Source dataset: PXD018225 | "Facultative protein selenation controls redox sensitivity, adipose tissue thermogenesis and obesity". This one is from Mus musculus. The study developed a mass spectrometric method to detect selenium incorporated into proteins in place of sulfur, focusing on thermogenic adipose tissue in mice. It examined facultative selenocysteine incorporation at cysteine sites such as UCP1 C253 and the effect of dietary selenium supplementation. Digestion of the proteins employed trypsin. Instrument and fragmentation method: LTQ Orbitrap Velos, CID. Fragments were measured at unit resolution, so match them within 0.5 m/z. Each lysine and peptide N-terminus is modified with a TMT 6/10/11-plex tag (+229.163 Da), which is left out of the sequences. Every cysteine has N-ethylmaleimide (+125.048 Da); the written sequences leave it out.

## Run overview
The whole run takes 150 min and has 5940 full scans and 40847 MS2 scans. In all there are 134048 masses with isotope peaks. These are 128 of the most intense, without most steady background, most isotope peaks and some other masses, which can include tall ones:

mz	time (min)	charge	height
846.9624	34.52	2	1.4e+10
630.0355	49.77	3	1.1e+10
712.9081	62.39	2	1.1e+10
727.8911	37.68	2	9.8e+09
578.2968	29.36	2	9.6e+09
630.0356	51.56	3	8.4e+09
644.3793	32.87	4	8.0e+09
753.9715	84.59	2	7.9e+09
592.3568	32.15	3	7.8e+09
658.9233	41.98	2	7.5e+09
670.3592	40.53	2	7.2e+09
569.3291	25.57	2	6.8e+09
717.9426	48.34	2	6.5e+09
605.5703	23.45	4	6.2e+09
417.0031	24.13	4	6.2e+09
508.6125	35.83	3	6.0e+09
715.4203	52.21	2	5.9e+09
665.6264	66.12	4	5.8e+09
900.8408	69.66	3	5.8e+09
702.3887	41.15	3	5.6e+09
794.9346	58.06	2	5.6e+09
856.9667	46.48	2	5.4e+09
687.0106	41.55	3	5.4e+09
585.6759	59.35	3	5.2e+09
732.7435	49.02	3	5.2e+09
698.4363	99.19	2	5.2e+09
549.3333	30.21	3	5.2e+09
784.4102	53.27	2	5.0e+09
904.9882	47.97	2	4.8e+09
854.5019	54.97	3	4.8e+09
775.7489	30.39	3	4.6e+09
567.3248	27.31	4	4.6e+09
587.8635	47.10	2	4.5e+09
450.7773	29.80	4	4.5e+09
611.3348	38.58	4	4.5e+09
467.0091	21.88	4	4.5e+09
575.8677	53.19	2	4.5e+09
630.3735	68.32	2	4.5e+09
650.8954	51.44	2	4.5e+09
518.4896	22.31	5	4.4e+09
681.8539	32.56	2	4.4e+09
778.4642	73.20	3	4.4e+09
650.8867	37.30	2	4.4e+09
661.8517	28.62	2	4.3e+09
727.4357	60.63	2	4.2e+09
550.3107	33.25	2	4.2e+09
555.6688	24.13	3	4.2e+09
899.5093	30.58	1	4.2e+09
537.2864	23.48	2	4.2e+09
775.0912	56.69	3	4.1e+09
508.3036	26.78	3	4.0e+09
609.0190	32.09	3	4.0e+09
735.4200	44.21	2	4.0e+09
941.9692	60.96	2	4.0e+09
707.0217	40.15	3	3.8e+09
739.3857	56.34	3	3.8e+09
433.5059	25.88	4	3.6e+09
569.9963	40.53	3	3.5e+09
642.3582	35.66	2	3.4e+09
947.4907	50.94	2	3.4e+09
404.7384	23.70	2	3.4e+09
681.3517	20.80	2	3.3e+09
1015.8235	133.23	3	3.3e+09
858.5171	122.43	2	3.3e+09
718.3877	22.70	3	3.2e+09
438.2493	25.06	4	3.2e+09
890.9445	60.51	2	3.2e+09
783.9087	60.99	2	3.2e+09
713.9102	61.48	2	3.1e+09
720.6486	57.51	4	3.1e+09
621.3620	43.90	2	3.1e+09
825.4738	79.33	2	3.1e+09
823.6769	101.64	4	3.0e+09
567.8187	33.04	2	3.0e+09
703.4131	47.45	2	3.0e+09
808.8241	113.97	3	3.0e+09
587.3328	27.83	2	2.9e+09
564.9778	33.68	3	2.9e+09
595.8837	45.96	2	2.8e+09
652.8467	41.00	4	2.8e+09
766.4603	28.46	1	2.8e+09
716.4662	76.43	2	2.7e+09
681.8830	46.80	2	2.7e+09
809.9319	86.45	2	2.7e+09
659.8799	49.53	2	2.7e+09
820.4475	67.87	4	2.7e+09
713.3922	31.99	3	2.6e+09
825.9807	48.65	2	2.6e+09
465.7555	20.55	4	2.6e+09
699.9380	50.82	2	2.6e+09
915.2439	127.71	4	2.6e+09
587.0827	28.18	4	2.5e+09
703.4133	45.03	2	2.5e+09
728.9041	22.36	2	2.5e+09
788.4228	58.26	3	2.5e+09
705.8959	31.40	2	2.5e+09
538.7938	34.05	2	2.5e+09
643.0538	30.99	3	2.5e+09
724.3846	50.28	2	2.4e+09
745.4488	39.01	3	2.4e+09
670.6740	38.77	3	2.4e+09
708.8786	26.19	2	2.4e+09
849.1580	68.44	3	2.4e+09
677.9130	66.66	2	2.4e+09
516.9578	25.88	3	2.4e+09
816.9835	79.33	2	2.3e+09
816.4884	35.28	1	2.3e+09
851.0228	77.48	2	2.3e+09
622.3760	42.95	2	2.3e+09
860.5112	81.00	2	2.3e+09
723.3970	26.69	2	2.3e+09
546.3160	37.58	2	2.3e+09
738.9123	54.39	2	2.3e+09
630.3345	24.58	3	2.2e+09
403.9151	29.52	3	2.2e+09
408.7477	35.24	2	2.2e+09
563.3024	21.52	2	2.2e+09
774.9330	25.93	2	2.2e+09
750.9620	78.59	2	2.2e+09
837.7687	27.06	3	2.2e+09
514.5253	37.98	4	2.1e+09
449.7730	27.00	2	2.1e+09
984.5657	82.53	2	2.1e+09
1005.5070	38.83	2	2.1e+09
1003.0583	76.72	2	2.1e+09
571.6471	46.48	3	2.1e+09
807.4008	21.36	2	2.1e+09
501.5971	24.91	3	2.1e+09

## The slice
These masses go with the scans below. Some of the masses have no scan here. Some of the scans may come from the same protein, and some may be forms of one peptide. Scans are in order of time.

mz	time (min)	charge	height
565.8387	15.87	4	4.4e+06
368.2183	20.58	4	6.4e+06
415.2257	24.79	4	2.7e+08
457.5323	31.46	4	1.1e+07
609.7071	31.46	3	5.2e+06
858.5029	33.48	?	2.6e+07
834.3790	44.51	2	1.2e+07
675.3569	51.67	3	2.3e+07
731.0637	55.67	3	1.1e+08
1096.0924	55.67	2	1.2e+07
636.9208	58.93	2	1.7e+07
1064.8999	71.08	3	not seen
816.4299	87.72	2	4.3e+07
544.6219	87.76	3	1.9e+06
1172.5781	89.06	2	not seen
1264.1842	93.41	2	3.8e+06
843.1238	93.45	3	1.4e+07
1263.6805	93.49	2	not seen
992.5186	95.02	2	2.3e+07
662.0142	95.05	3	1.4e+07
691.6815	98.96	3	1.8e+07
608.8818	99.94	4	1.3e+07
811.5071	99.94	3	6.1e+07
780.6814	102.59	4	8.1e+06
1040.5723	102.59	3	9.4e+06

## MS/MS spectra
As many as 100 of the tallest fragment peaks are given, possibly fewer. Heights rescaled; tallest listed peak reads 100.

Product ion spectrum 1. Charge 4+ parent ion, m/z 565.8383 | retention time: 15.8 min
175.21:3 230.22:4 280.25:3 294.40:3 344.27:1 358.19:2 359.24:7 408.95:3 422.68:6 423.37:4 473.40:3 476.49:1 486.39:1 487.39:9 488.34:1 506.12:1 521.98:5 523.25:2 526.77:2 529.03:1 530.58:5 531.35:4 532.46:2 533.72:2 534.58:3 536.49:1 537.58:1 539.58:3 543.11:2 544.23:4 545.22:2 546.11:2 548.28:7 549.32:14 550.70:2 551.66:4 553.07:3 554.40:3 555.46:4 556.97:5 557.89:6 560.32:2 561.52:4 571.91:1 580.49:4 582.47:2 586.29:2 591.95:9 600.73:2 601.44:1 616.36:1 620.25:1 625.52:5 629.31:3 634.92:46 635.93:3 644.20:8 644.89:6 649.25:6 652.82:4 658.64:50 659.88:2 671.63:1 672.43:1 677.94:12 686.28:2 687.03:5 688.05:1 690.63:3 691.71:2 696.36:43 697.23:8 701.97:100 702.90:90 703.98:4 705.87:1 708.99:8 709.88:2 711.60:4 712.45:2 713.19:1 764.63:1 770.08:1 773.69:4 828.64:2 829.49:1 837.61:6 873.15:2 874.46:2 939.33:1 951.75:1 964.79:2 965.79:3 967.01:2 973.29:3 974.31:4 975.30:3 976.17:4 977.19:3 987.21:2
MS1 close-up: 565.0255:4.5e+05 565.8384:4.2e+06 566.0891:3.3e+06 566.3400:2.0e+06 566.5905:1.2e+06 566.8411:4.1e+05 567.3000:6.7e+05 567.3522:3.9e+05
Matches:
1) KQEESVQKQEAIR, 0.99
Fragment ions:
m/z 658.64: b11+++
m/z 634.92: b10+++
m/z 696.36: b12+++
m/z 549.32: b8+++
m/z 487.39: y6++ or b4++
m/z 591.95: b9+++ or y8-H2O++
m/z 708.99: y10++
m/z 359.24: y3+
m/z 837.61: y12++
m/z 580.49: b6++
m/z 175.21: y1+

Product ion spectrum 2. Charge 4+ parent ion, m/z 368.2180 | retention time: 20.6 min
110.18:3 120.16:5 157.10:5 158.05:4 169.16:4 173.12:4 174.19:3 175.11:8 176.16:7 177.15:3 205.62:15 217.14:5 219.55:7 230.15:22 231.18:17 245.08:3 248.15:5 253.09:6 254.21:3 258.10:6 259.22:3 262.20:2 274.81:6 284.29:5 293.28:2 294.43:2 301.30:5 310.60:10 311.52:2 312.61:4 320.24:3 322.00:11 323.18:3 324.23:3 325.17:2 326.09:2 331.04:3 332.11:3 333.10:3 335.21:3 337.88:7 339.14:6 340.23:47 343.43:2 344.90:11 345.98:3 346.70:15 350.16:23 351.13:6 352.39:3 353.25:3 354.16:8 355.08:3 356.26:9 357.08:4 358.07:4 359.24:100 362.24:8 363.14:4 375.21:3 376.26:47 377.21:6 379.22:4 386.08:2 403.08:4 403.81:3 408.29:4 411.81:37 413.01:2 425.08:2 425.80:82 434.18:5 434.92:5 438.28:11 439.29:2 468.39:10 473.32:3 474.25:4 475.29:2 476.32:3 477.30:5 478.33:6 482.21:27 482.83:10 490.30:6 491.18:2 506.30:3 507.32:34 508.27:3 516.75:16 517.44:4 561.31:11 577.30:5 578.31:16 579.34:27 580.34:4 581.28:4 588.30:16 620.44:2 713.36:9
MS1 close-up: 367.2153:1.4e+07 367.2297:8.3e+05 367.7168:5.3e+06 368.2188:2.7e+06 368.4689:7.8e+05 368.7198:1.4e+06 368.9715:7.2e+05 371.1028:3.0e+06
Matches:
1) AHFQHLMK, 0.99
Fragment ions:
m/z 359.24: y1-NH3+
m/z 425.80: b5++
m/z 376.26: y1+
m/z 507.32: y2+
m/z 482.21: b6++
m/z 516.75: y6++
m/z 322.00: b6+++
m/z 438.28: b2+
m/z 344.90: y6+++
m/z 310.60: y3++
m/z 713.36: b4+
m/z 377.21: y1+ iso1
m/z 120.16: Imm-F
m/z 301.30: b1+
m/z 508.27: y2+ iso1
m/z 439.29: b2+ iso1
m/z 620.44: y3+

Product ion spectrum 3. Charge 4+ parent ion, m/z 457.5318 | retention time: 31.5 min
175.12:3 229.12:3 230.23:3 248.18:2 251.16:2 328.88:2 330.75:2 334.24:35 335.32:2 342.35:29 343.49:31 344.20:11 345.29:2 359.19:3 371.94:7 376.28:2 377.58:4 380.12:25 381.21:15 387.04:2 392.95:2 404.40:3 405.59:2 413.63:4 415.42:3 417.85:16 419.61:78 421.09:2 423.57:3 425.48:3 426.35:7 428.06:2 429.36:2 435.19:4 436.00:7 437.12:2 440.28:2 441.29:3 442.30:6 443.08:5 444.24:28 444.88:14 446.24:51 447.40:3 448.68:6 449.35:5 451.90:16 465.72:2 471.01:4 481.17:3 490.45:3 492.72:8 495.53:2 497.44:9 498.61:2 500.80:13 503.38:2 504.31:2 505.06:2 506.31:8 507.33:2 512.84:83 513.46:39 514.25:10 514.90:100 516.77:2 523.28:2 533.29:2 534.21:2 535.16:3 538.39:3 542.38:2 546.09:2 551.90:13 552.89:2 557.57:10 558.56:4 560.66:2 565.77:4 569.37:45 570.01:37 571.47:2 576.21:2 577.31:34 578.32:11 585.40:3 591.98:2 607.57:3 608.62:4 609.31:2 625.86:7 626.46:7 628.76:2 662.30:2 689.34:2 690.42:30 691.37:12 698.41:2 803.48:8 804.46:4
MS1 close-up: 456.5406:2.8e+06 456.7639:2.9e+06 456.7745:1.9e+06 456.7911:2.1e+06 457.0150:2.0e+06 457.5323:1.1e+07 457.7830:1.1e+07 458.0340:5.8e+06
Matches:
1) EFAILHQNLKR, 0.98
Fragment ions:
m/z 512.84: y6++
m/z 569.37: y7++
m/z 577.31: b3+
m/z 690.42: b4+
m/z 342.35: y6+++
m/z 444.24: y5++
m/z 380.12: y7+++ or y4++
m/z 417.85: y8+++
m/z 551.90: b10+++
m/z 691.37: b4+ iso1
m/z 578.32: b3+ iso1
m/z 506.31: b2+
m/z 803.48: b5+
m/z 804.46: b5+ iso1
m/z 175.12: y1+
m/z 359.19: b1+
m/z 507.33: b2+ iso1

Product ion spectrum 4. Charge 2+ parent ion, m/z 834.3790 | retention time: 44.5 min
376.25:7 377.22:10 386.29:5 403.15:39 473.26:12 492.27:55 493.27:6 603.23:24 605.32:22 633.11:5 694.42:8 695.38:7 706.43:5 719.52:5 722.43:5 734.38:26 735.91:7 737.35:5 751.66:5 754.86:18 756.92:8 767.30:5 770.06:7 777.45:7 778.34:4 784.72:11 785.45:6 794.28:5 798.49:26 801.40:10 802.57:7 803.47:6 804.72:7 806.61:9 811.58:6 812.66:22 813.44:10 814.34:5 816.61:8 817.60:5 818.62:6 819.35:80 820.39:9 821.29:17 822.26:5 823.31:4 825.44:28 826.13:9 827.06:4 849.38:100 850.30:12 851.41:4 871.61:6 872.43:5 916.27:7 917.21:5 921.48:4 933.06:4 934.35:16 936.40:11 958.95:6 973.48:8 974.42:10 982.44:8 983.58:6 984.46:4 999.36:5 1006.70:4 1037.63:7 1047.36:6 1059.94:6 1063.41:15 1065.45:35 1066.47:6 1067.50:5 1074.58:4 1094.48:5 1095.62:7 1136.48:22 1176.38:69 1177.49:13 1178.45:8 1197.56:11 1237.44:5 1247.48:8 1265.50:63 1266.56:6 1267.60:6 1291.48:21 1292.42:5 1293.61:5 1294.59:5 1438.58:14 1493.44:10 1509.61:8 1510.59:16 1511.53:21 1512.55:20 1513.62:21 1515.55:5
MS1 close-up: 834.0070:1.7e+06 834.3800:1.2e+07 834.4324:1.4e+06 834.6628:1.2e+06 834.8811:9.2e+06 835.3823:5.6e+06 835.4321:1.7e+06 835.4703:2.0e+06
Matches:
1) FDIEDSEAECR, 0.99
Fragment ions:
m/z 849.38: b5+
m/z 819.35: y6+
m/z 1176.38: y9+
m/z 1265.50: b9+
m/z 492.27: b2+
m/z 403.15: y2+
m/z 1065.45: b7+
m/z 825.44: precursor-H2O++
m/z 734.38: b4+
m/z 603.23: y4+
m/z 605.32: b3+
m/z 1136.48: b8+
m/z 1291.48: y10+
m/z 934.35: y7+
m/z 1063.41: y8+
m/z 1177.49: y9+ iso1
m/z 850.30: b5+ iso1
m/z 936.40: b6+
m/z 377.22: b1+
m/z 820.39: y6+ iso1
m/z 1247.48: b9-H2O+
m/z 916.27: y7-H2O+
m/z 1266.56: b9+ iso1
m/z 1066.47: b7+ iso1
m/z 493.27: b2+ iso1
m/z 1047.36: b7-H2O+
m/z 706.43: a4+
m/z 1292.42: y10+ iso1

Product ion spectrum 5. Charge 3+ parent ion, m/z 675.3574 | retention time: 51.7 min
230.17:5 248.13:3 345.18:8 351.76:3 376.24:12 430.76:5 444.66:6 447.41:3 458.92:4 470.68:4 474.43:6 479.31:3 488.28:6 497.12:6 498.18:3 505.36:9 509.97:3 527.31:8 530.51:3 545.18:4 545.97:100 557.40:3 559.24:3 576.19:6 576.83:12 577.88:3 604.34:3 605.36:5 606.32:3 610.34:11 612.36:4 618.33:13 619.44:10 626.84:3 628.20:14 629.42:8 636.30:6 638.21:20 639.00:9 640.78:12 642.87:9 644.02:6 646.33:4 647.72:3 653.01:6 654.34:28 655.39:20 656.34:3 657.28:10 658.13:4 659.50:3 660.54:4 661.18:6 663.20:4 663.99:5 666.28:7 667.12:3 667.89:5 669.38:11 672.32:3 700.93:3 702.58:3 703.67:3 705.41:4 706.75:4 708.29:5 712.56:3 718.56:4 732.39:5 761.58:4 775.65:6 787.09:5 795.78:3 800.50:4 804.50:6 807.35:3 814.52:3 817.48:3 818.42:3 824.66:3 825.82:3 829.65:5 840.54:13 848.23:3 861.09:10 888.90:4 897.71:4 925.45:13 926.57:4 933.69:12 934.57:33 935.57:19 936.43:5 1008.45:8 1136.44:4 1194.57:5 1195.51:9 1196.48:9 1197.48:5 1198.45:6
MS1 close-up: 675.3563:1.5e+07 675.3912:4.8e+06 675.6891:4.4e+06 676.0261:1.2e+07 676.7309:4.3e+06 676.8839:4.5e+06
Matches:
1) DKWSN[Deamidated]FDPTGLER, 0.98
Fragment ions:
m/z 545.97: b5++
m/z 934.57: y8+
m/z 654.34: y6-H2O+
m/z 935.57: y8+ iso1
m/z 925.45: b12++
m/z 840.54: y12++
m/z 669.38: precursor-H2O+++
m/z 610.34: b6-H2O++
m/z 861.09: b11++
m/z 345.18: b1+
m/z 1136.44: y10+
m/z 702.58: b2+
m/z 672.32: y6+

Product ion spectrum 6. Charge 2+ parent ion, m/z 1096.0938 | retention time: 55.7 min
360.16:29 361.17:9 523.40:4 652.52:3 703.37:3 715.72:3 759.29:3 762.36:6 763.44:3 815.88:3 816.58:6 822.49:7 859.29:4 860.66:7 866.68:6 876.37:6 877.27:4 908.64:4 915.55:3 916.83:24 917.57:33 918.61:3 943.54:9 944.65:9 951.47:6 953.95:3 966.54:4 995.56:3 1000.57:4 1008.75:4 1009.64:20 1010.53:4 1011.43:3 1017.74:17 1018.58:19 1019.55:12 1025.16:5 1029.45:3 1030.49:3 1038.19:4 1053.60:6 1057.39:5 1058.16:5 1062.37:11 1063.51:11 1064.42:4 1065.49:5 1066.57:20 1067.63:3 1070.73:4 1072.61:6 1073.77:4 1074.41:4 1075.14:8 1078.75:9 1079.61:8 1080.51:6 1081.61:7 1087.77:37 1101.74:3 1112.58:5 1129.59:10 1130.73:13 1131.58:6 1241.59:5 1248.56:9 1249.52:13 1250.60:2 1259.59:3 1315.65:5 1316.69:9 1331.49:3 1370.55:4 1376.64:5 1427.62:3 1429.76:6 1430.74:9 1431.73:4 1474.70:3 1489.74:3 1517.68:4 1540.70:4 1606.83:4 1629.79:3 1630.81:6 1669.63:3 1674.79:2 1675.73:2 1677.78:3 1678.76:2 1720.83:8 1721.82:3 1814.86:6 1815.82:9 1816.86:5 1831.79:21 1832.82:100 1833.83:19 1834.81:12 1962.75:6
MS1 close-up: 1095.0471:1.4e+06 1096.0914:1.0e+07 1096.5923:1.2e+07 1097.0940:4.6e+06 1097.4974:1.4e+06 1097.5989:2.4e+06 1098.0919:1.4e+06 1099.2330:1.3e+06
Matches:
1) EINKWWNSLSDGQR, 0.99
Fragment ions:
m/z 1832.82: y13+
m/z 360.16: y3+
m/z 916.83: y13++ or b11++
m/z 1831.79: b11+
m/z 1833.83: y13+ iso1
m/z 1062.37: y9+
m/z 1129.59: b5+
m/z 1815.82: y13-NH3+
m/z 1248.56: y10+
m/z 361.17: y3+ iso1
m/z 943.54: b4+
m/z 876.37: y8+
m/z 1429.76: b7+
m/z 762.36: y7+
m/z 1112.58: b5-NH3+
m/z 1816.86: y13-NH3+ iso1
m/z 1315.65: b6+
m/z 877.27: y8+ iso1
m/z 859.29: y8-NH3+
m/z 763.44: y7+ iso1
m/z 915.55: a4+
m/z 1629.79: b9+

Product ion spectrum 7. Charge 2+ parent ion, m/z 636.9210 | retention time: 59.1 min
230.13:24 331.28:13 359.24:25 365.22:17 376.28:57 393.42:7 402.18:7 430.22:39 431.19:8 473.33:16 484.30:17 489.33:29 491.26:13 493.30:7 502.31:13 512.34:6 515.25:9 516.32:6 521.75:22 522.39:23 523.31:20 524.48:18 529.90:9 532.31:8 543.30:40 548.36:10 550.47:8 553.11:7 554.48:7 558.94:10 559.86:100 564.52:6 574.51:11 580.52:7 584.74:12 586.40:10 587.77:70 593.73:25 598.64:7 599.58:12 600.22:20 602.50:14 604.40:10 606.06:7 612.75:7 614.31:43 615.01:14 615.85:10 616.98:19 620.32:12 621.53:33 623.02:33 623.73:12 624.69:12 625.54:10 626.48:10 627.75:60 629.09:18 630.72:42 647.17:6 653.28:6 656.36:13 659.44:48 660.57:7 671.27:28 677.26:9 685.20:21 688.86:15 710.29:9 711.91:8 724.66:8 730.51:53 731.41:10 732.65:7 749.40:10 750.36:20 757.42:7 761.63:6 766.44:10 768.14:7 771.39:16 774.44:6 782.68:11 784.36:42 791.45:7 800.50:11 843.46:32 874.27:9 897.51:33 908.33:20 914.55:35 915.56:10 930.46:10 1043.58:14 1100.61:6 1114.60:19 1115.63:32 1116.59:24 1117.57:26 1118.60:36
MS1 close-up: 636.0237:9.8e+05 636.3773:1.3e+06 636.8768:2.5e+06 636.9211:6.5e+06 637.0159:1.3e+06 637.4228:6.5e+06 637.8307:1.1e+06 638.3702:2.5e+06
Matches:
1) EALAGLLK, 0.99
Fragment ions:
m/z 627.75: precursor-H2O++
m/z 376.28: y1+
m/z 730.51: y5+
m/z 659.44: y4+
m/z 614.31: b4+
m/z 784.36: b6+
m/z 543.30: b3+
m/z 430.22: b2+
m/z 914.55: y7+
m/z 897.51: b7+
m/z 843.46: y6+
m/z 489.33: y2+
m/z 671.27: b5+
m/z 359.24: b1+ or y1-NH3+
m/z 602.50: y3+
m/z 331.28: a1+
m/z 731.41: y5+ iso1
m/z 915.56: y7+ iso1
m/z 766.44: b6-H2O+
m/z 515.25: a3+
m/z 431.19: b2+ iso1
m/z 402.18: a2+
m/z 660.57: y4+ iso1
m/z 653.28: b5-H2O+

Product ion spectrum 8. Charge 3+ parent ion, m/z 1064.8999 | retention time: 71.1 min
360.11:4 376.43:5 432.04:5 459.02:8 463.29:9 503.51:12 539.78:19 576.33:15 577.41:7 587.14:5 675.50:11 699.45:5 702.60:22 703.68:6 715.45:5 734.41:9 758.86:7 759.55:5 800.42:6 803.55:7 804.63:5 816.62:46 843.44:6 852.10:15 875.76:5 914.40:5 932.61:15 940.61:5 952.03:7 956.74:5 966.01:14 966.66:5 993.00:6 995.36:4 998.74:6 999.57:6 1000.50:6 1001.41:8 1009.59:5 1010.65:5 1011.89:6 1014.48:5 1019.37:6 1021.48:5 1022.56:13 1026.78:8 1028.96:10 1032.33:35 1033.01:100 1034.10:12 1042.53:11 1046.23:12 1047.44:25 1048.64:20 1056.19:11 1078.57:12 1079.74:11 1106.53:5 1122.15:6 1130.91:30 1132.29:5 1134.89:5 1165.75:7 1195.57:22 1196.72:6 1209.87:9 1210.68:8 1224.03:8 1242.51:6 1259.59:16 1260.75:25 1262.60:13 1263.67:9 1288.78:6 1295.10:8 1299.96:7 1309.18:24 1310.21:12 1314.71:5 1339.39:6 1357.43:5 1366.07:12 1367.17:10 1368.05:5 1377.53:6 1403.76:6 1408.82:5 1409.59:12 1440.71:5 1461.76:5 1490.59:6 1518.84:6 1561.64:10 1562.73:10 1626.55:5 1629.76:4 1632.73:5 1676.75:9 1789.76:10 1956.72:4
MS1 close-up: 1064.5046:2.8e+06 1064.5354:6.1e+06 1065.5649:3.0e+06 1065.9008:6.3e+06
Matches:
1) KYEAQPLDLDACSQDEGAVISK, 0.99
Fragment ions:
m/z 816.62: b10++
m/z 1130.91: b15++
m/z 1260.75: a7+
m/z 1047.44: y8+
m/z 1309.18: b19++
m/z 702.60: b8++
m/z 1195.57: b16++
m/z 1048.64: y8+ iso1
m/z 539.78: b5++
m/z 1259.59: b18++
m/z 576.33: y3+
m/z 852.10: b11++
m/z 932.61: y7+
m/z 966.01: b12++
m/z 1262.60: y10+
m/z 1078.57: b5+
m/z 1409.59: b21++
m/z 1366.07: b20++
m/z 675.50: y4+
m/z 1789.76: y14+
m/z 1562.73: y12+ iso1
m/z 1561.64: y12+
m/z 1676.75: y13+
m/z 463.29: y2+
m/z 1263.67: y10+ iso1
m/z 1224.03: b17++
m/z 1295.10: y21-NH3++ or y21-H2O++
m/z 803.55: y6+
m/z 577.41: y3+ iso1
m/z 758.86: b9++
m/z 1490.59: y11+
m/z 1288.78: b7+
m/z 1403.76: b8+

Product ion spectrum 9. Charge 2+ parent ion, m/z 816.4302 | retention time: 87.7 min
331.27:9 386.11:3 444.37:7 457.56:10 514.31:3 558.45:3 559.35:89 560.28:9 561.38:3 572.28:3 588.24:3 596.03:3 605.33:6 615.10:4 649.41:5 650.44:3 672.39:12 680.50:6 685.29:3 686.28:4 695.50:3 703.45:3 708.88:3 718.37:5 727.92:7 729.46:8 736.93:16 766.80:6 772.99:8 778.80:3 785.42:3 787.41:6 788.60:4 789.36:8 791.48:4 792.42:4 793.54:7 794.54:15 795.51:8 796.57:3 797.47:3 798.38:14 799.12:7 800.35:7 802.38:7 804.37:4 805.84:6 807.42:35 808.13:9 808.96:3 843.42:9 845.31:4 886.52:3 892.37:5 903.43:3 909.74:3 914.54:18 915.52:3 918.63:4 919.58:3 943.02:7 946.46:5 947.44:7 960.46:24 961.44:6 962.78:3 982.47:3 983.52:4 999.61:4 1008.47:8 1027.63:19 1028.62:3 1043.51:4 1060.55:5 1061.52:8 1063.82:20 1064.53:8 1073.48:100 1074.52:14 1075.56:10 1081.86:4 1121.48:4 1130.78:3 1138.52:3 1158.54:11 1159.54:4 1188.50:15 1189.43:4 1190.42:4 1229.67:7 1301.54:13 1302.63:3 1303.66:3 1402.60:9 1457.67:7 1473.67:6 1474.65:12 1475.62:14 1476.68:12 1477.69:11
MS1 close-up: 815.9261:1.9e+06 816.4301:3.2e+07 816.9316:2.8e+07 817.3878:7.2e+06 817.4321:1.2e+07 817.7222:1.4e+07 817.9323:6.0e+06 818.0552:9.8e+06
Matches:
1) TLDIGNALMACR, 0.99
Fragment ions:
m/z 1073.48: y9+
m/z 559.35: b3+
m/z 807.42: precursor-H2O++
m/z 960.46: y8+
m/z 1027.63: b8+
m/z 914.54: b7+
m/z 1188.50: y10+
m/z 1074.52: y9+ iso1
m/z 1301.54: y11+
m/z 672.39: b4+
m/z 1158.54: b9+
m/z 331.27: b1+
m/z 843.42: b6+
m/z 560.28: b3+ iso1
m/z 729.46: b5+
m/z 789.36: y6+
m/z 1229.67: b10+
m/z 444.37: b2+
m/z 1457.67: b11+
m/z 605.33: y4+
m/z 961.44: y8+ iso1
m/z 718.37: y5+
m/z 1189.43: y10+ iso1
m/z 1159.54: b9+ iso1
m/z 999.61: a8+
m/z 903.43: y7+
m/z 386.11: y2-NH3+
m/z 1302.63: y11+ iso1
m/z 1028.62: b8+ iso1
m/z 915.52: b7+ iso1
m/z 588.24: y4-NH3+

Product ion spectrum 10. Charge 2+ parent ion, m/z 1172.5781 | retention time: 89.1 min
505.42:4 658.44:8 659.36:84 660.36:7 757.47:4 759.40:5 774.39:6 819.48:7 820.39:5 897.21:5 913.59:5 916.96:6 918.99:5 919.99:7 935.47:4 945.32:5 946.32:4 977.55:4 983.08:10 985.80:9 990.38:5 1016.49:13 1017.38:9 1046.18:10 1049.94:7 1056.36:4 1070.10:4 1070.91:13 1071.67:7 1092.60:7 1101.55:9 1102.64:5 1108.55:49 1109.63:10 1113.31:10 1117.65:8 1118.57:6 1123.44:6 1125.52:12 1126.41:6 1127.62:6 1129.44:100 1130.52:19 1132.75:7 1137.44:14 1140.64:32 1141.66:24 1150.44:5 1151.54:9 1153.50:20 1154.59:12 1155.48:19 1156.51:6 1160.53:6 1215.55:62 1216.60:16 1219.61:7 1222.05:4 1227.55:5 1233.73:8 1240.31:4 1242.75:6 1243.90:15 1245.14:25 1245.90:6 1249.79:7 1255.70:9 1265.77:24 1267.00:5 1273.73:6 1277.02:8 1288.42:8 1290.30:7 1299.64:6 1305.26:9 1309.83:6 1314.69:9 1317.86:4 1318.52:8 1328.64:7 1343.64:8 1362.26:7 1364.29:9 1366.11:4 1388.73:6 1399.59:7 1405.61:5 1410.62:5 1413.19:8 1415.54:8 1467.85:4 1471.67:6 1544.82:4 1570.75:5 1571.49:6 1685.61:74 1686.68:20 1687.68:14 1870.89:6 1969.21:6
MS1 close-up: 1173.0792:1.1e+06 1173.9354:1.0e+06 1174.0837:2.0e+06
Matches:
1) DCGEWAIPGGMVDPGEK, 0.99
Fragment ions:
m/z 1129.44: b7+
m/z 659.36: y4+
m/z 1685.61: b13+
m/z 1215.55: y10+
m/z 1686.68: b13+ iso1
m/z 1130.52: b7+ iso1
m/z 1216.60: y10+ iso1
m/z 1016.49: b6+
m/z 1101.55: a7+ or y9-NH3+
m/z 1017.38: b6+ iso1
m/z 660.36: y4+ iso1
m/z 1399.59: y12+
m/z 1328.64: y11+
m/z 774.39: y5+
m/z 1471.67: b11+
m/z 759.40: b4+
m/z 1570.75: b12+
m/z 945.32: b5+

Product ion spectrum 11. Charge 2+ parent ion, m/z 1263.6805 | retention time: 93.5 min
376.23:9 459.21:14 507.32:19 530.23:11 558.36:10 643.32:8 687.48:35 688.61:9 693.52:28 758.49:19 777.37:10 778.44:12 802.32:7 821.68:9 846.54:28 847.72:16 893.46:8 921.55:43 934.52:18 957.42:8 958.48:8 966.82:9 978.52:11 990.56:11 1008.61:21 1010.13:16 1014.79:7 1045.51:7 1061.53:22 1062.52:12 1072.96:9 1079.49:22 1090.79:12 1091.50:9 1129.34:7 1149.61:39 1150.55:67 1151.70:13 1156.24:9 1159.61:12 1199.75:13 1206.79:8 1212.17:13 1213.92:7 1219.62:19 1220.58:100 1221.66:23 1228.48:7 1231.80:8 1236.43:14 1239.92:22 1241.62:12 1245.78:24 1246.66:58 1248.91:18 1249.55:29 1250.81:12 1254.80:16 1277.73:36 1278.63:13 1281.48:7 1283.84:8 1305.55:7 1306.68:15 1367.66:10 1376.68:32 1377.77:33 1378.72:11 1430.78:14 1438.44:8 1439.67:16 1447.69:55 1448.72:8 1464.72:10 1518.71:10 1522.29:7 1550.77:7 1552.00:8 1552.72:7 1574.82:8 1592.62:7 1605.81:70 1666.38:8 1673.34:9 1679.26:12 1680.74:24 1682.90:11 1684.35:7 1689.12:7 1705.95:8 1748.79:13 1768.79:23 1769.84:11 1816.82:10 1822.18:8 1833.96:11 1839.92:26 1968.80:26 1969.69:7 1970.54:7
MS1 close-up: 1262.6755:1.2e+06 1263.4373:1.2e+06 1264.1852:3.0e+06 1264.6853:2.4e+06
Matches:
1) QTVEAYSAAVQSQLQWMK, 0.99
Fragment ions:
m/z 1605.81: y12+
m/z 1150.55: b9+
m/z 1447.69: y10+
m/z 921.55: b6+
m/z 1149.61: y7+
m/z 1277.73: y8+
m/z 687.48: b4+
m/z 1377.77: b11+
m/z 1376.68: y9+
m/z 1249.55: b10+
m/z 693.52: y3+
m/z 1968.80: y15+
m/z 1839.92: y14+
m/z 1768.79: y13+
m/z 1061.53: b8-H2O+
m/z 1079.49: b8+
m/z 1008.61: b7+
m/z 758.49: b5+
m/z 507.32: y2+
m/z 934.52: y5+
m/z 1254.80: precursor-H2O++
m/z 1430.78: y10-NH3+
m/z 459.21: b2+
m/z 1151.70: b9+ iso1
m/z 1278.63: y8+ iso1
m/z 1833.96: b15+
m/z 1769.84: y13+ iso1
m/z 1378.72: b11+ iso1
m/z 530.23: a3+
m/z 990.56: b7-H2O+
m/z 558.36: b3+
m/z 1464.72: b12+
m/z 1518.71: y11+
m/z 1816.82: b15-NH3+
m/z 688.61: b4+ iso1
m/z 376.23: y1+
m/z 893.46: a6+
m/z 1448.72: y10+ iso1
m/z 1574.82: b13-H2O+
m/z 1705.95: b14+
m/z 1969.69: y15+ iso1
m/z 1592.62: b13+
m/z 1045.51: y6-NH3+

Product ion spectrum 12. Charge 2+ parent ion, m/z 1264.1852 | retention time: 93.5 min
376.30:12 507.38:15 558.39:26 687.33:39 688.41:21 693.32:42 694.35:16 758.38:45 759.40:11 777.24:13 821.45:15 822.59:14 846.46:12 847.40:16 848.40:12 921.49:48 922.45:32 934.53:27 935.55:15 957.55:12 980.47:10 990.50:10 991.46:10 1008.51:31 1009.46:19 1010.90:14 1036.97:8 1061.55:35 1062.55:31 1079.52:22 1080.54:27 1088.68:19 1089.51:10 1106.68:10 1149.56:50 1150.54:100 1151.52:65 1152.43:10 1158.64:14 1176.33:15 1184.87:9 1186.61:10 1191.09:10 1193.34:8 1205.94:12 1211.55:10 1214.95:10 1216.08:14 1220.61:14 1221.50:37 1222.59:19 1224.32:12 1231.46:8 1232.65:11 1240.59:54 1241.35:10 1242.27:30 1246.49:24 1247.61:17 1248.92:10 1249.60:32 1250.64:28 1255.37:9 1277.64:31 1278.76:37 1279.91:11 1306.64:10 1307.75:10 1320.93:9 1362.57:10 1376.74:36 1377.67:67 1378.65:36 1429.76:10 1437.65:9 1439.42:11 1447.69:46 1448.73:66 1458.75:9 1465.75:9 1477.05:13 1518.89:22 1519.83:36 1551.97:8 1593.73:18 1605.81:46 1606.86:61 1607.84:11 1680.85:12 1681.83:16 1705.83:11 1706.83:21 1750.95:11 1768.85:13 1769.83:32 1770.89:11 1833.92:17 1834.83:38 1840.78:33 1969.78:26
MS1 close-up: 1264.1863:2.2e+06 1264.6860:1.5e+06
Matches:
1) QTVEAYSAAVQSQLQWMK picked at isotope +1, 0.95
Fragment ions:
m/z 1150.54: b9+
m/z 1377.67: b11+
m/z 1151.52: b9+ iso1
m/z 1149.56: y7+
m/z 921.49: b6+
m/z 1447.69: y10+
m/z 1605.81: y12+
m/z 758.38: b5+
m/z 693.32: y3+
m/z 687.33: b4+
m/z 1376.74: y9+
m/z 1378.65: b11+ iso1
m/z 1061.55: b8-H2O+
m/z 922.45: b6+ iso1
m/z 1249.60: b10+
m/z 1008.51: b7+
m/z 1277.64: y8+
m/z 1250.64: b10+ iso1
m/z 934.53: y5+
m/z 558.39: b3+
m/z 1079.52: b8+
m/z 1518.89: y11+
m/z 688.41: b4+ iso1
m/z 1009.46: b7+ iso1
m/z 1833.92: b15+
m/z 694.35: y3+ iso1
m/z 821.45: y4+
m/z 507.38: y2+
m/z 935.55: y5+ iso1
m/z 1768.85: y13+
m/z 376.30: y1+
m/z 1232.65: b10-NH3+
m/z 759.40: b5+ iso1
m/z 1705.83: b14+
m/z 1429.76: y10-H2O+
m/z 990.50: b7-H2O+
m/z 980.47: a7+

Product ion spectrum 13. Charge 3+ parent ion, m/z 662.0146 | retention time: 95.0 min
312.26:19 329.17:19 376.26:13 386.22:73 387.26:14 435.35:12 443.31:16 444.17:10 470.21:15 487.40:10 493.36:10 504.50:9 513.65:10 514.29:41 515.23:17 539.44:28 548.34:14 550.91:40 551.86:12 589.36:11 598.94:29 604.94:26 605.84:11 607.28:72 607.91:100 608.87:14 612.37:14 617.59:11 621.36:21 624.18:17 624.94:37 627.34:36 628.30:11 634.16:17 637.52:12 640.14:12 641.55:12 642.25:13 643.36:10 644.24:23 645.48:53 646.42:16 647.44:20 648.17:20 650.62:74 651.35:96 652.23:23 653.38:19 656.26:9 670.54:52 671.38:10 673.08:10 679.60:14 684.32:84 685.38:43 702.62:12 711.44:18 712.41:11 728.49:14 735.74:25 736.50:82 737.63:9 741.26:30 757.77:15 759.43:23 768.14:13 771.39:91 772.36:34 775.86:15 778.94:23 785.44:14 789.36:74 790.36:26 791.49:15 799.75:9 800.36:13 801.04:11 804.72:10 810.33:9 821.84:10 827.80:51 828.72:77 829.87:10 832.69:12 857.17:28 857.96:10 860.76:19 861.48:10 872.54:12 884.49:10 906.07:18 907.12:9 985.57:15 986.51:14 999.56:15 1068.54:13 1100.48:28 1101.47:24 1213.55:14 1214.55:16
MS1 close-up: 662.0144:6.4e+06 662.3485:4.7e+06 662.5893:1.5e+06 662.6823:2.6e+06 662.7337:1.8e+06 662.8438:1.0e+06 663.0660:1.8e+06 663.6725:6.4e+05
Matches:
1) CISMPVDISGLQGGPR, 0.99
Fragment ions:
m/z 771.39: y8+
m/z 684.32: y7+
m/z 828.72: b13++
m/z 789.36: b4+
m/z 650.62: b9++
m/z 386.22: y4+
m/z 607.28: b8++
m/z 670.54: b10-H2O++
m/z 685.38: y7+ iso1
m/z 514.29: y5+
m/z 627.34: y6+
m/z 772.36: y8+ iso1
m/z 857.17: b14++
m/z 1100.48: b7+
m/z 790.36: b4+ iso1
m/z 1101.47: b7+ iso1
m/z 329.17: y3+
m/z 515.23: y5+ iso1
m/z 999.56: y10+
m/z 985.57: b6+
m/z 1213.55: b8+
m/z 387.26: y4+ iso1
m/z 679.60: b10++
m/z 628.30: y6+ iso1
m/z 884.49: y9+

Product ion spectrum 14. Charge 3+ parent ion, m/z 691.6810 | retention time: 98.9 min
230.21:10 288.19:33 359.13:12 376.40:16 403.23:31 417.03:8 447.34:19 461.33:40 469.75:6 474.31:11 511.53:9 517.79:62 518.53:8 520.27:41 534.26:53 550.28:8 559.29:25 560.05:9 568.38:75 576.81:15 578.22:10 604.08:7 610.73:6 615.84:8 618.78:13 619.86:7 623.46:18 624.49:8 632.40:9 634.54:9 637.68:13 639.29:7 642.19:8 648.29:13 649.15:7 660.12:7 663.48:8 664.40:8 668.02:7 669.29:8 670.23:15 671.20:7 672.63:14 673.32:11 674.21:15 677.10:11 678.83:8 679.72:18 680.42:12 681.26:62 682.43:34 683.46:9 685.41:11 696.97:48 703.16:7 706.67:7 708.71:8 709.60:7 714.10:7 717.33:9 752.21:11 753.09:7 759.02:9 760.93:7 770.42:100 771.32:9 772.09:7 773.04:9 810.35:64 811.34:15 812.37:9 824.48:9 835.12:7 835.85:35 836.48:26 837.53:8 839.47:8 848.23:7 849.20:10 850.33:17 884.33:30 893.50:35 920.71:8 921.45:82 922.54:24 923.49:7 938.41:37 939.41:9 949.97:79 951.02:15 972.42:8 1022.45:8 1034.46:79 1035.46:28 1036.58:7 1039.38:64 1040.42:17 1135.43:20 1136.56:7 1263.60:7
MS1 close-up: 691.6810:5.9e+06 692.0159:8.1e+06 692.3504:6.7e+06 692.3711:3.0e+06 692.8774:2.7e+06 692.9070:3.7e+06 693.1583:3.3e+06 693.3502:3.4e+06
Matches:
1) MISSSDAITQEFMDLR, 0.99
Fragment ions:
m/z 770.42: b12++
m/z 921.45: b7+
m/z 1034.46: b8+
m/z 949.97: b15++
m/z 568.38: b9++
m/z 810.35: y6+
m/z 1039.38: y8+
m/z 681.26: y5+
m/z 517.79: b8++
m/z 534.26: y4+
m/z 696.97: b11++
m/z 520.27: y8++
m/z 938.41: y7+
m/z 893.50: b14++
m/z 835.85: b13++
m/z 682.43: y5+ iso1
m/z 288.19: y2+
m/z 403.23: y3+
m/z 884.33: b14-H2O++
m/z 1035.46: b8+ iso1
m/z 559.29: b9-H2O++
m/z 922.54: b7+ iso1
m/z 1135.43: b9+ or y9-NH3+
m/z 623.46: b10-H2O++
m/z 1040.42: y8+ iso1
m/z 850.33: b6+
m/z 670.23: y11++
m/z 811.34: y6+ iso1
m/z 576.81: y9++
m/z 648.29: b4+
m/z 474.31: b2+
m/z 632.40: b10++
m/z 717.33: b5-H2O+
m/z 939.41: y7+ iso1
m/z 1022.45: y8-NH3+
m/z 1263.60: b10+
m/z 649.15: b4+ iso1
m/z 469.75: y7++

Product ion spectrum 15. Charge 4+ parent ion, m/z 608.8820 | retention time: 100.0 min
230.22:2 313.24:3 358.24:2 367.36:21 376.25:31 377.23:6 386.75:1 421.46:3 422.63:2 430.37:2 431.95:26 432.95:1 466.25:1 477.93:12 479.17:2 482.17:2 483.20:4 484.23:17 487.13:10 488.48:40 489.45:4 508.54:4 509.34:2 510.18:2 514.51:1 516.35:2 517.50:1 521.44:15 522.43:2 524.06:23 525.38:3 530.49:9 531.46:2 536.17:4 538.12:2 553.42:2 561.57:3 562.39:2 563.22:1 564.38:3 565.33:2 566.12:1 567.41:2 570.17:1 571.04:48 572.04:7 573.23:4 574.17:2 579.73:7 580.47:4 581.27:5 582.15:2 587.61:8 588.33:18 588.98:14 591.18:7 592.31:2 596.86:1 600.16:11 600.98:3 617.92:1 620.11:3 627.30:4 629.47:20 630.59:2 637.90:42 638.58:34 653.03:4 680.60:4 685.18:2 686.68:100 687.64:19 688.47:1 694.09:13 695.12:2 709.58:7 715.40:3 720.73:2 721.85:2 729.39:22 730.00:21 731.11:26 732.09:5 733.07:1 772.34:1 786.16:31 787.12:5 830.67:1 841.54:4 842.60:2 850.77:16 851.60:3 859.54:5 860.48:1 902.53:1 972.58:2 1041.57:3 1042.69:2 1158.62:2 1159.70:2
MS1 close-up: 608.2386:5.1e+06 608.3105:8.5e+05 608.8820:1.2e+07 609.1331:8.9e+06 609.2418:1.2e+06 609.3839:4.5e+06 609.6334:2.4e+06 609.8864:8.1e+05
Matches:
1) LTGTLGSLSVVEAIEKK, 0.99
Fragment ions:
m/z 571.04: b10-H2O++
m/z 637.90: y7++
m/z 488.48: y4++
m/z 786.16: b14++
m/z 376.25: y1+
m/z 431.95: y3++
m/z 731.11: y9++
m/z 524.06: y5++
m/z 729.39: b13++
m/z 367.36: y2++
m/z 629.47: b11++
m/z 588.33: y6++
m/z 850.77: b15++ or y12-H2O++
m/z 521.44: b9-H2O++
m/z 694.09: b12++
m/z 477.93: b8-H2O++
m/z 487.13: b8++
m/z 530.49: b9++
m/z 377.23: y1+ iso1
m/z 1041.57: b9-H2O+
m/z 715.40: b5+
m/z 1042.69: b9-H2O+ iso1

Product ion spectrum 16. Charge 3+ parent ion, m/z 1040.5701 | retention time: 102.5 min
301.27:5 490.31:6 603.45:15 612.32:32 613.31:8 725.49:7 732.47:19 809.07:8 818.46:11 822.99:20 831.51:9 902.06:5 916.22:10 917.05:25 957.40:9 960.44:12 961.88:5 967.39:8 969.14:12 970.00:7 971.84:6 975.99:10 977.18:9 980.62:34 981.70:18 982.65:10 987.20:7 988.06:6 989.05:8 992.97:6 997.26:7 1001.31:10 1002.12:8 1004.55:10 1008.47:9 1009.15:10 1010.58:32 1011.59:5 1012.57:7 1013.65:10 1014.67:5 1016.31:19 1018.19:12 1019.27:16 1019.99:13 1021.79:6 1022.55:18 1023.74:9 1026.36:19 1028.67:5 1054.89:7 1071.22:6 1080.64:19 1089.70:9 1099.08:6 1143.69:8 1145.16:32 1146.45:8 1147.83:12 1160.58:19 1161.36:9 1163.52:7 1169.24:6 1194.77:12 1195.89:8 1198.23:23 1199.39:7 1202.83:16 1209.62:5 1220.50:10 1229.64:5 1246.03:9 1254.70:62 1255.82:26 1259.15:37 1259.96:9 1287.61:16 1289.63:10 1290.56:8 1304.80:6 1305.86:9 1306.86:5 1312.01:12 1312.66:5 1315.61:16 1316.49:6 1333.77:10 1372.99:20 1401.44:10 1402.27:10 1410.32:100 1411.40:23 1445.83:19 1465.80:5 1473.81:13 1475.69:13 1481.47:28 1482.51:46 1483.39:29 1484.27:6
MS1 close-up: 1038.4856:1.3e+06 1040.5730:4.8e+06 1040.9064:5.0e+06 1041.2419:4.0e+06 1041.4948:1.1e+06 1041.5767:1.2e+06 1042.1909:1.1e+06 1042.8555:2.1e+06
Matches:
1) APVDITGQFEKWEAEEVELNK, 0.99
Fragment ions:
m/z 1410.32: y20++
m/z 1254.70: y17++
m/z 1259.15: b18++
m/z 980.62: b13++
m/z 1145.16: b16++
m/z 612.32: b4+
m/z 917.05: y11++
m/z 1198.23: y16++
m/z 1372.99: b20++
m/z 822.99: b11++
m/z 1080.64: b15++
m/z 1160.58: y8+
m/z 1016.31: b14++
m/z 732.47: y4+
m/z 1315.61: b19++
m/z 1287.61: b10+
m/z 603.45: y3+
m/z 1475.69: y10+
m/z 1194.77: b17++
m/z 960.44: y6+
m/z 1147.83: y15++
m/z 1312.01: y18++
m/z 1289.63: y9+
m/z 916.22: b12++
m/z 1089.70: y7+
m/z 831.51: y5+
m/z 1290.56: y9+ iso1
m/z 613.31: b4+ iso1
m/z 725.49: b5+
m/z 490.31: y2+
m/z 301.27: b1+

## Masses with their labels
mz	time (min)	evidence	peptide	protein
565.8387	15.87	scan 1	KQEESVQKQEAIR	Atad3a
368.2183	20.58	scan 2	AHFQHLMK	Macf1
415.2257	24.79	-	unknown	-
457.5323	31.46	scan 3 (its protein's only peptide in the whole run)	EFAILHQNLKR	Snx27 (rests on one peptide)
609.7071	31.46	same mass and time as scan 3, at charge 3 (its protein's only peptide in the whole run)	EFAILHQNLKR	Snx27 (rests on one peptide)
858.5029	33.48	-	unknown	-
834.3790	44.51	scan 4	FDIEDSEAECR	Macf1
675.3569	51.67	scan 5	DKWSN[Deamidated]FDPTGLER	Atad3a
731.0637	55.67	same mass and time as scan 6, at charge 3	EINKWWNSLSDGQR	Parl
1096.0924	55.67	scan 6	EINKWWNSLSDGQR	Parl
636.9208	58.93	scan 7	EALAGLLK	Macf1
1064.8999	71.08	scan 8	KYEAQPLDLDACSQDEGAVISK	Tacc1
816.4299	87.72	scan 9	TLDIGNALMACR	Rnf213
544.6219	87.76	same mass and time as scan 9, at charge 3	TLDIGNALMACR	Rnf213
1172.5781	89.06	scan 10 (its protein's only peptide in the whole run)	DCGEWAIPGGMVDPGEK	Nudt9 (rests on one peptide)
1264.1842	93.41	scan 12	QTVEAYSAAVQSQLQWMK picked at isotope +1	Macf1
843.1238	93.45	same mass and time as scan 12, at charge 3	QTVEAYSAAVQSQLQWMK picked at isotope +1	Macf1
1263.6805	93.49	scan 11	QTVEAYSAAVQSQLQWMK	Macf1
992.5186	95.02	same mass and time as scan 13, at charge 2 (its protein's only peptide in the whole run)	CISMPVDISGLQGGPR	Pnpla6 (rests on one peptide)
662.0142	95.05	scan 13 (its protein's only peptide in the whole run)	CISMPVDISGLQGGPR	Pnpla6 (rests on one peptide)
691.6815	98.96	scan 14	MISSSDAITQEFMDLR	Macf1
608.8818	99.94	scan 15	LTGTLGSLSVVEAIEKK	Macf1
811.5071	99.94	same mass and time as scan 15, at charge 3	LTGTLGSLSVVEAIEKK	Macf1
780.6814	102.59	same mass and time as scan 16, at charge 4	APVDITGQFEKWEAEEVELNK	Cars1
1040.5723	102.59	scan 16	APVDITGQFEKWEAEEVELNK	Cars1

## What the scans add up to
- Scans 1 and 5: 2 peptides of ATPase family AAA domain-containing protein 3A (Atad3a, Q925I1). These scans cover residues 44-56 and 157-169 of its 591 residues.
- Scans 2, 4, 7, 11, 12, 14 and 15: 6 peptides of Microtubule-actin cross-linking factor 1, isoforms 1/2/3/4 (Macf1, Q9QXZ0). These scans cover residues 755-772, 1027-1034, 1374-1389, 1630-1646, 4491-4498 and 5138-5148 of its 7354 residues.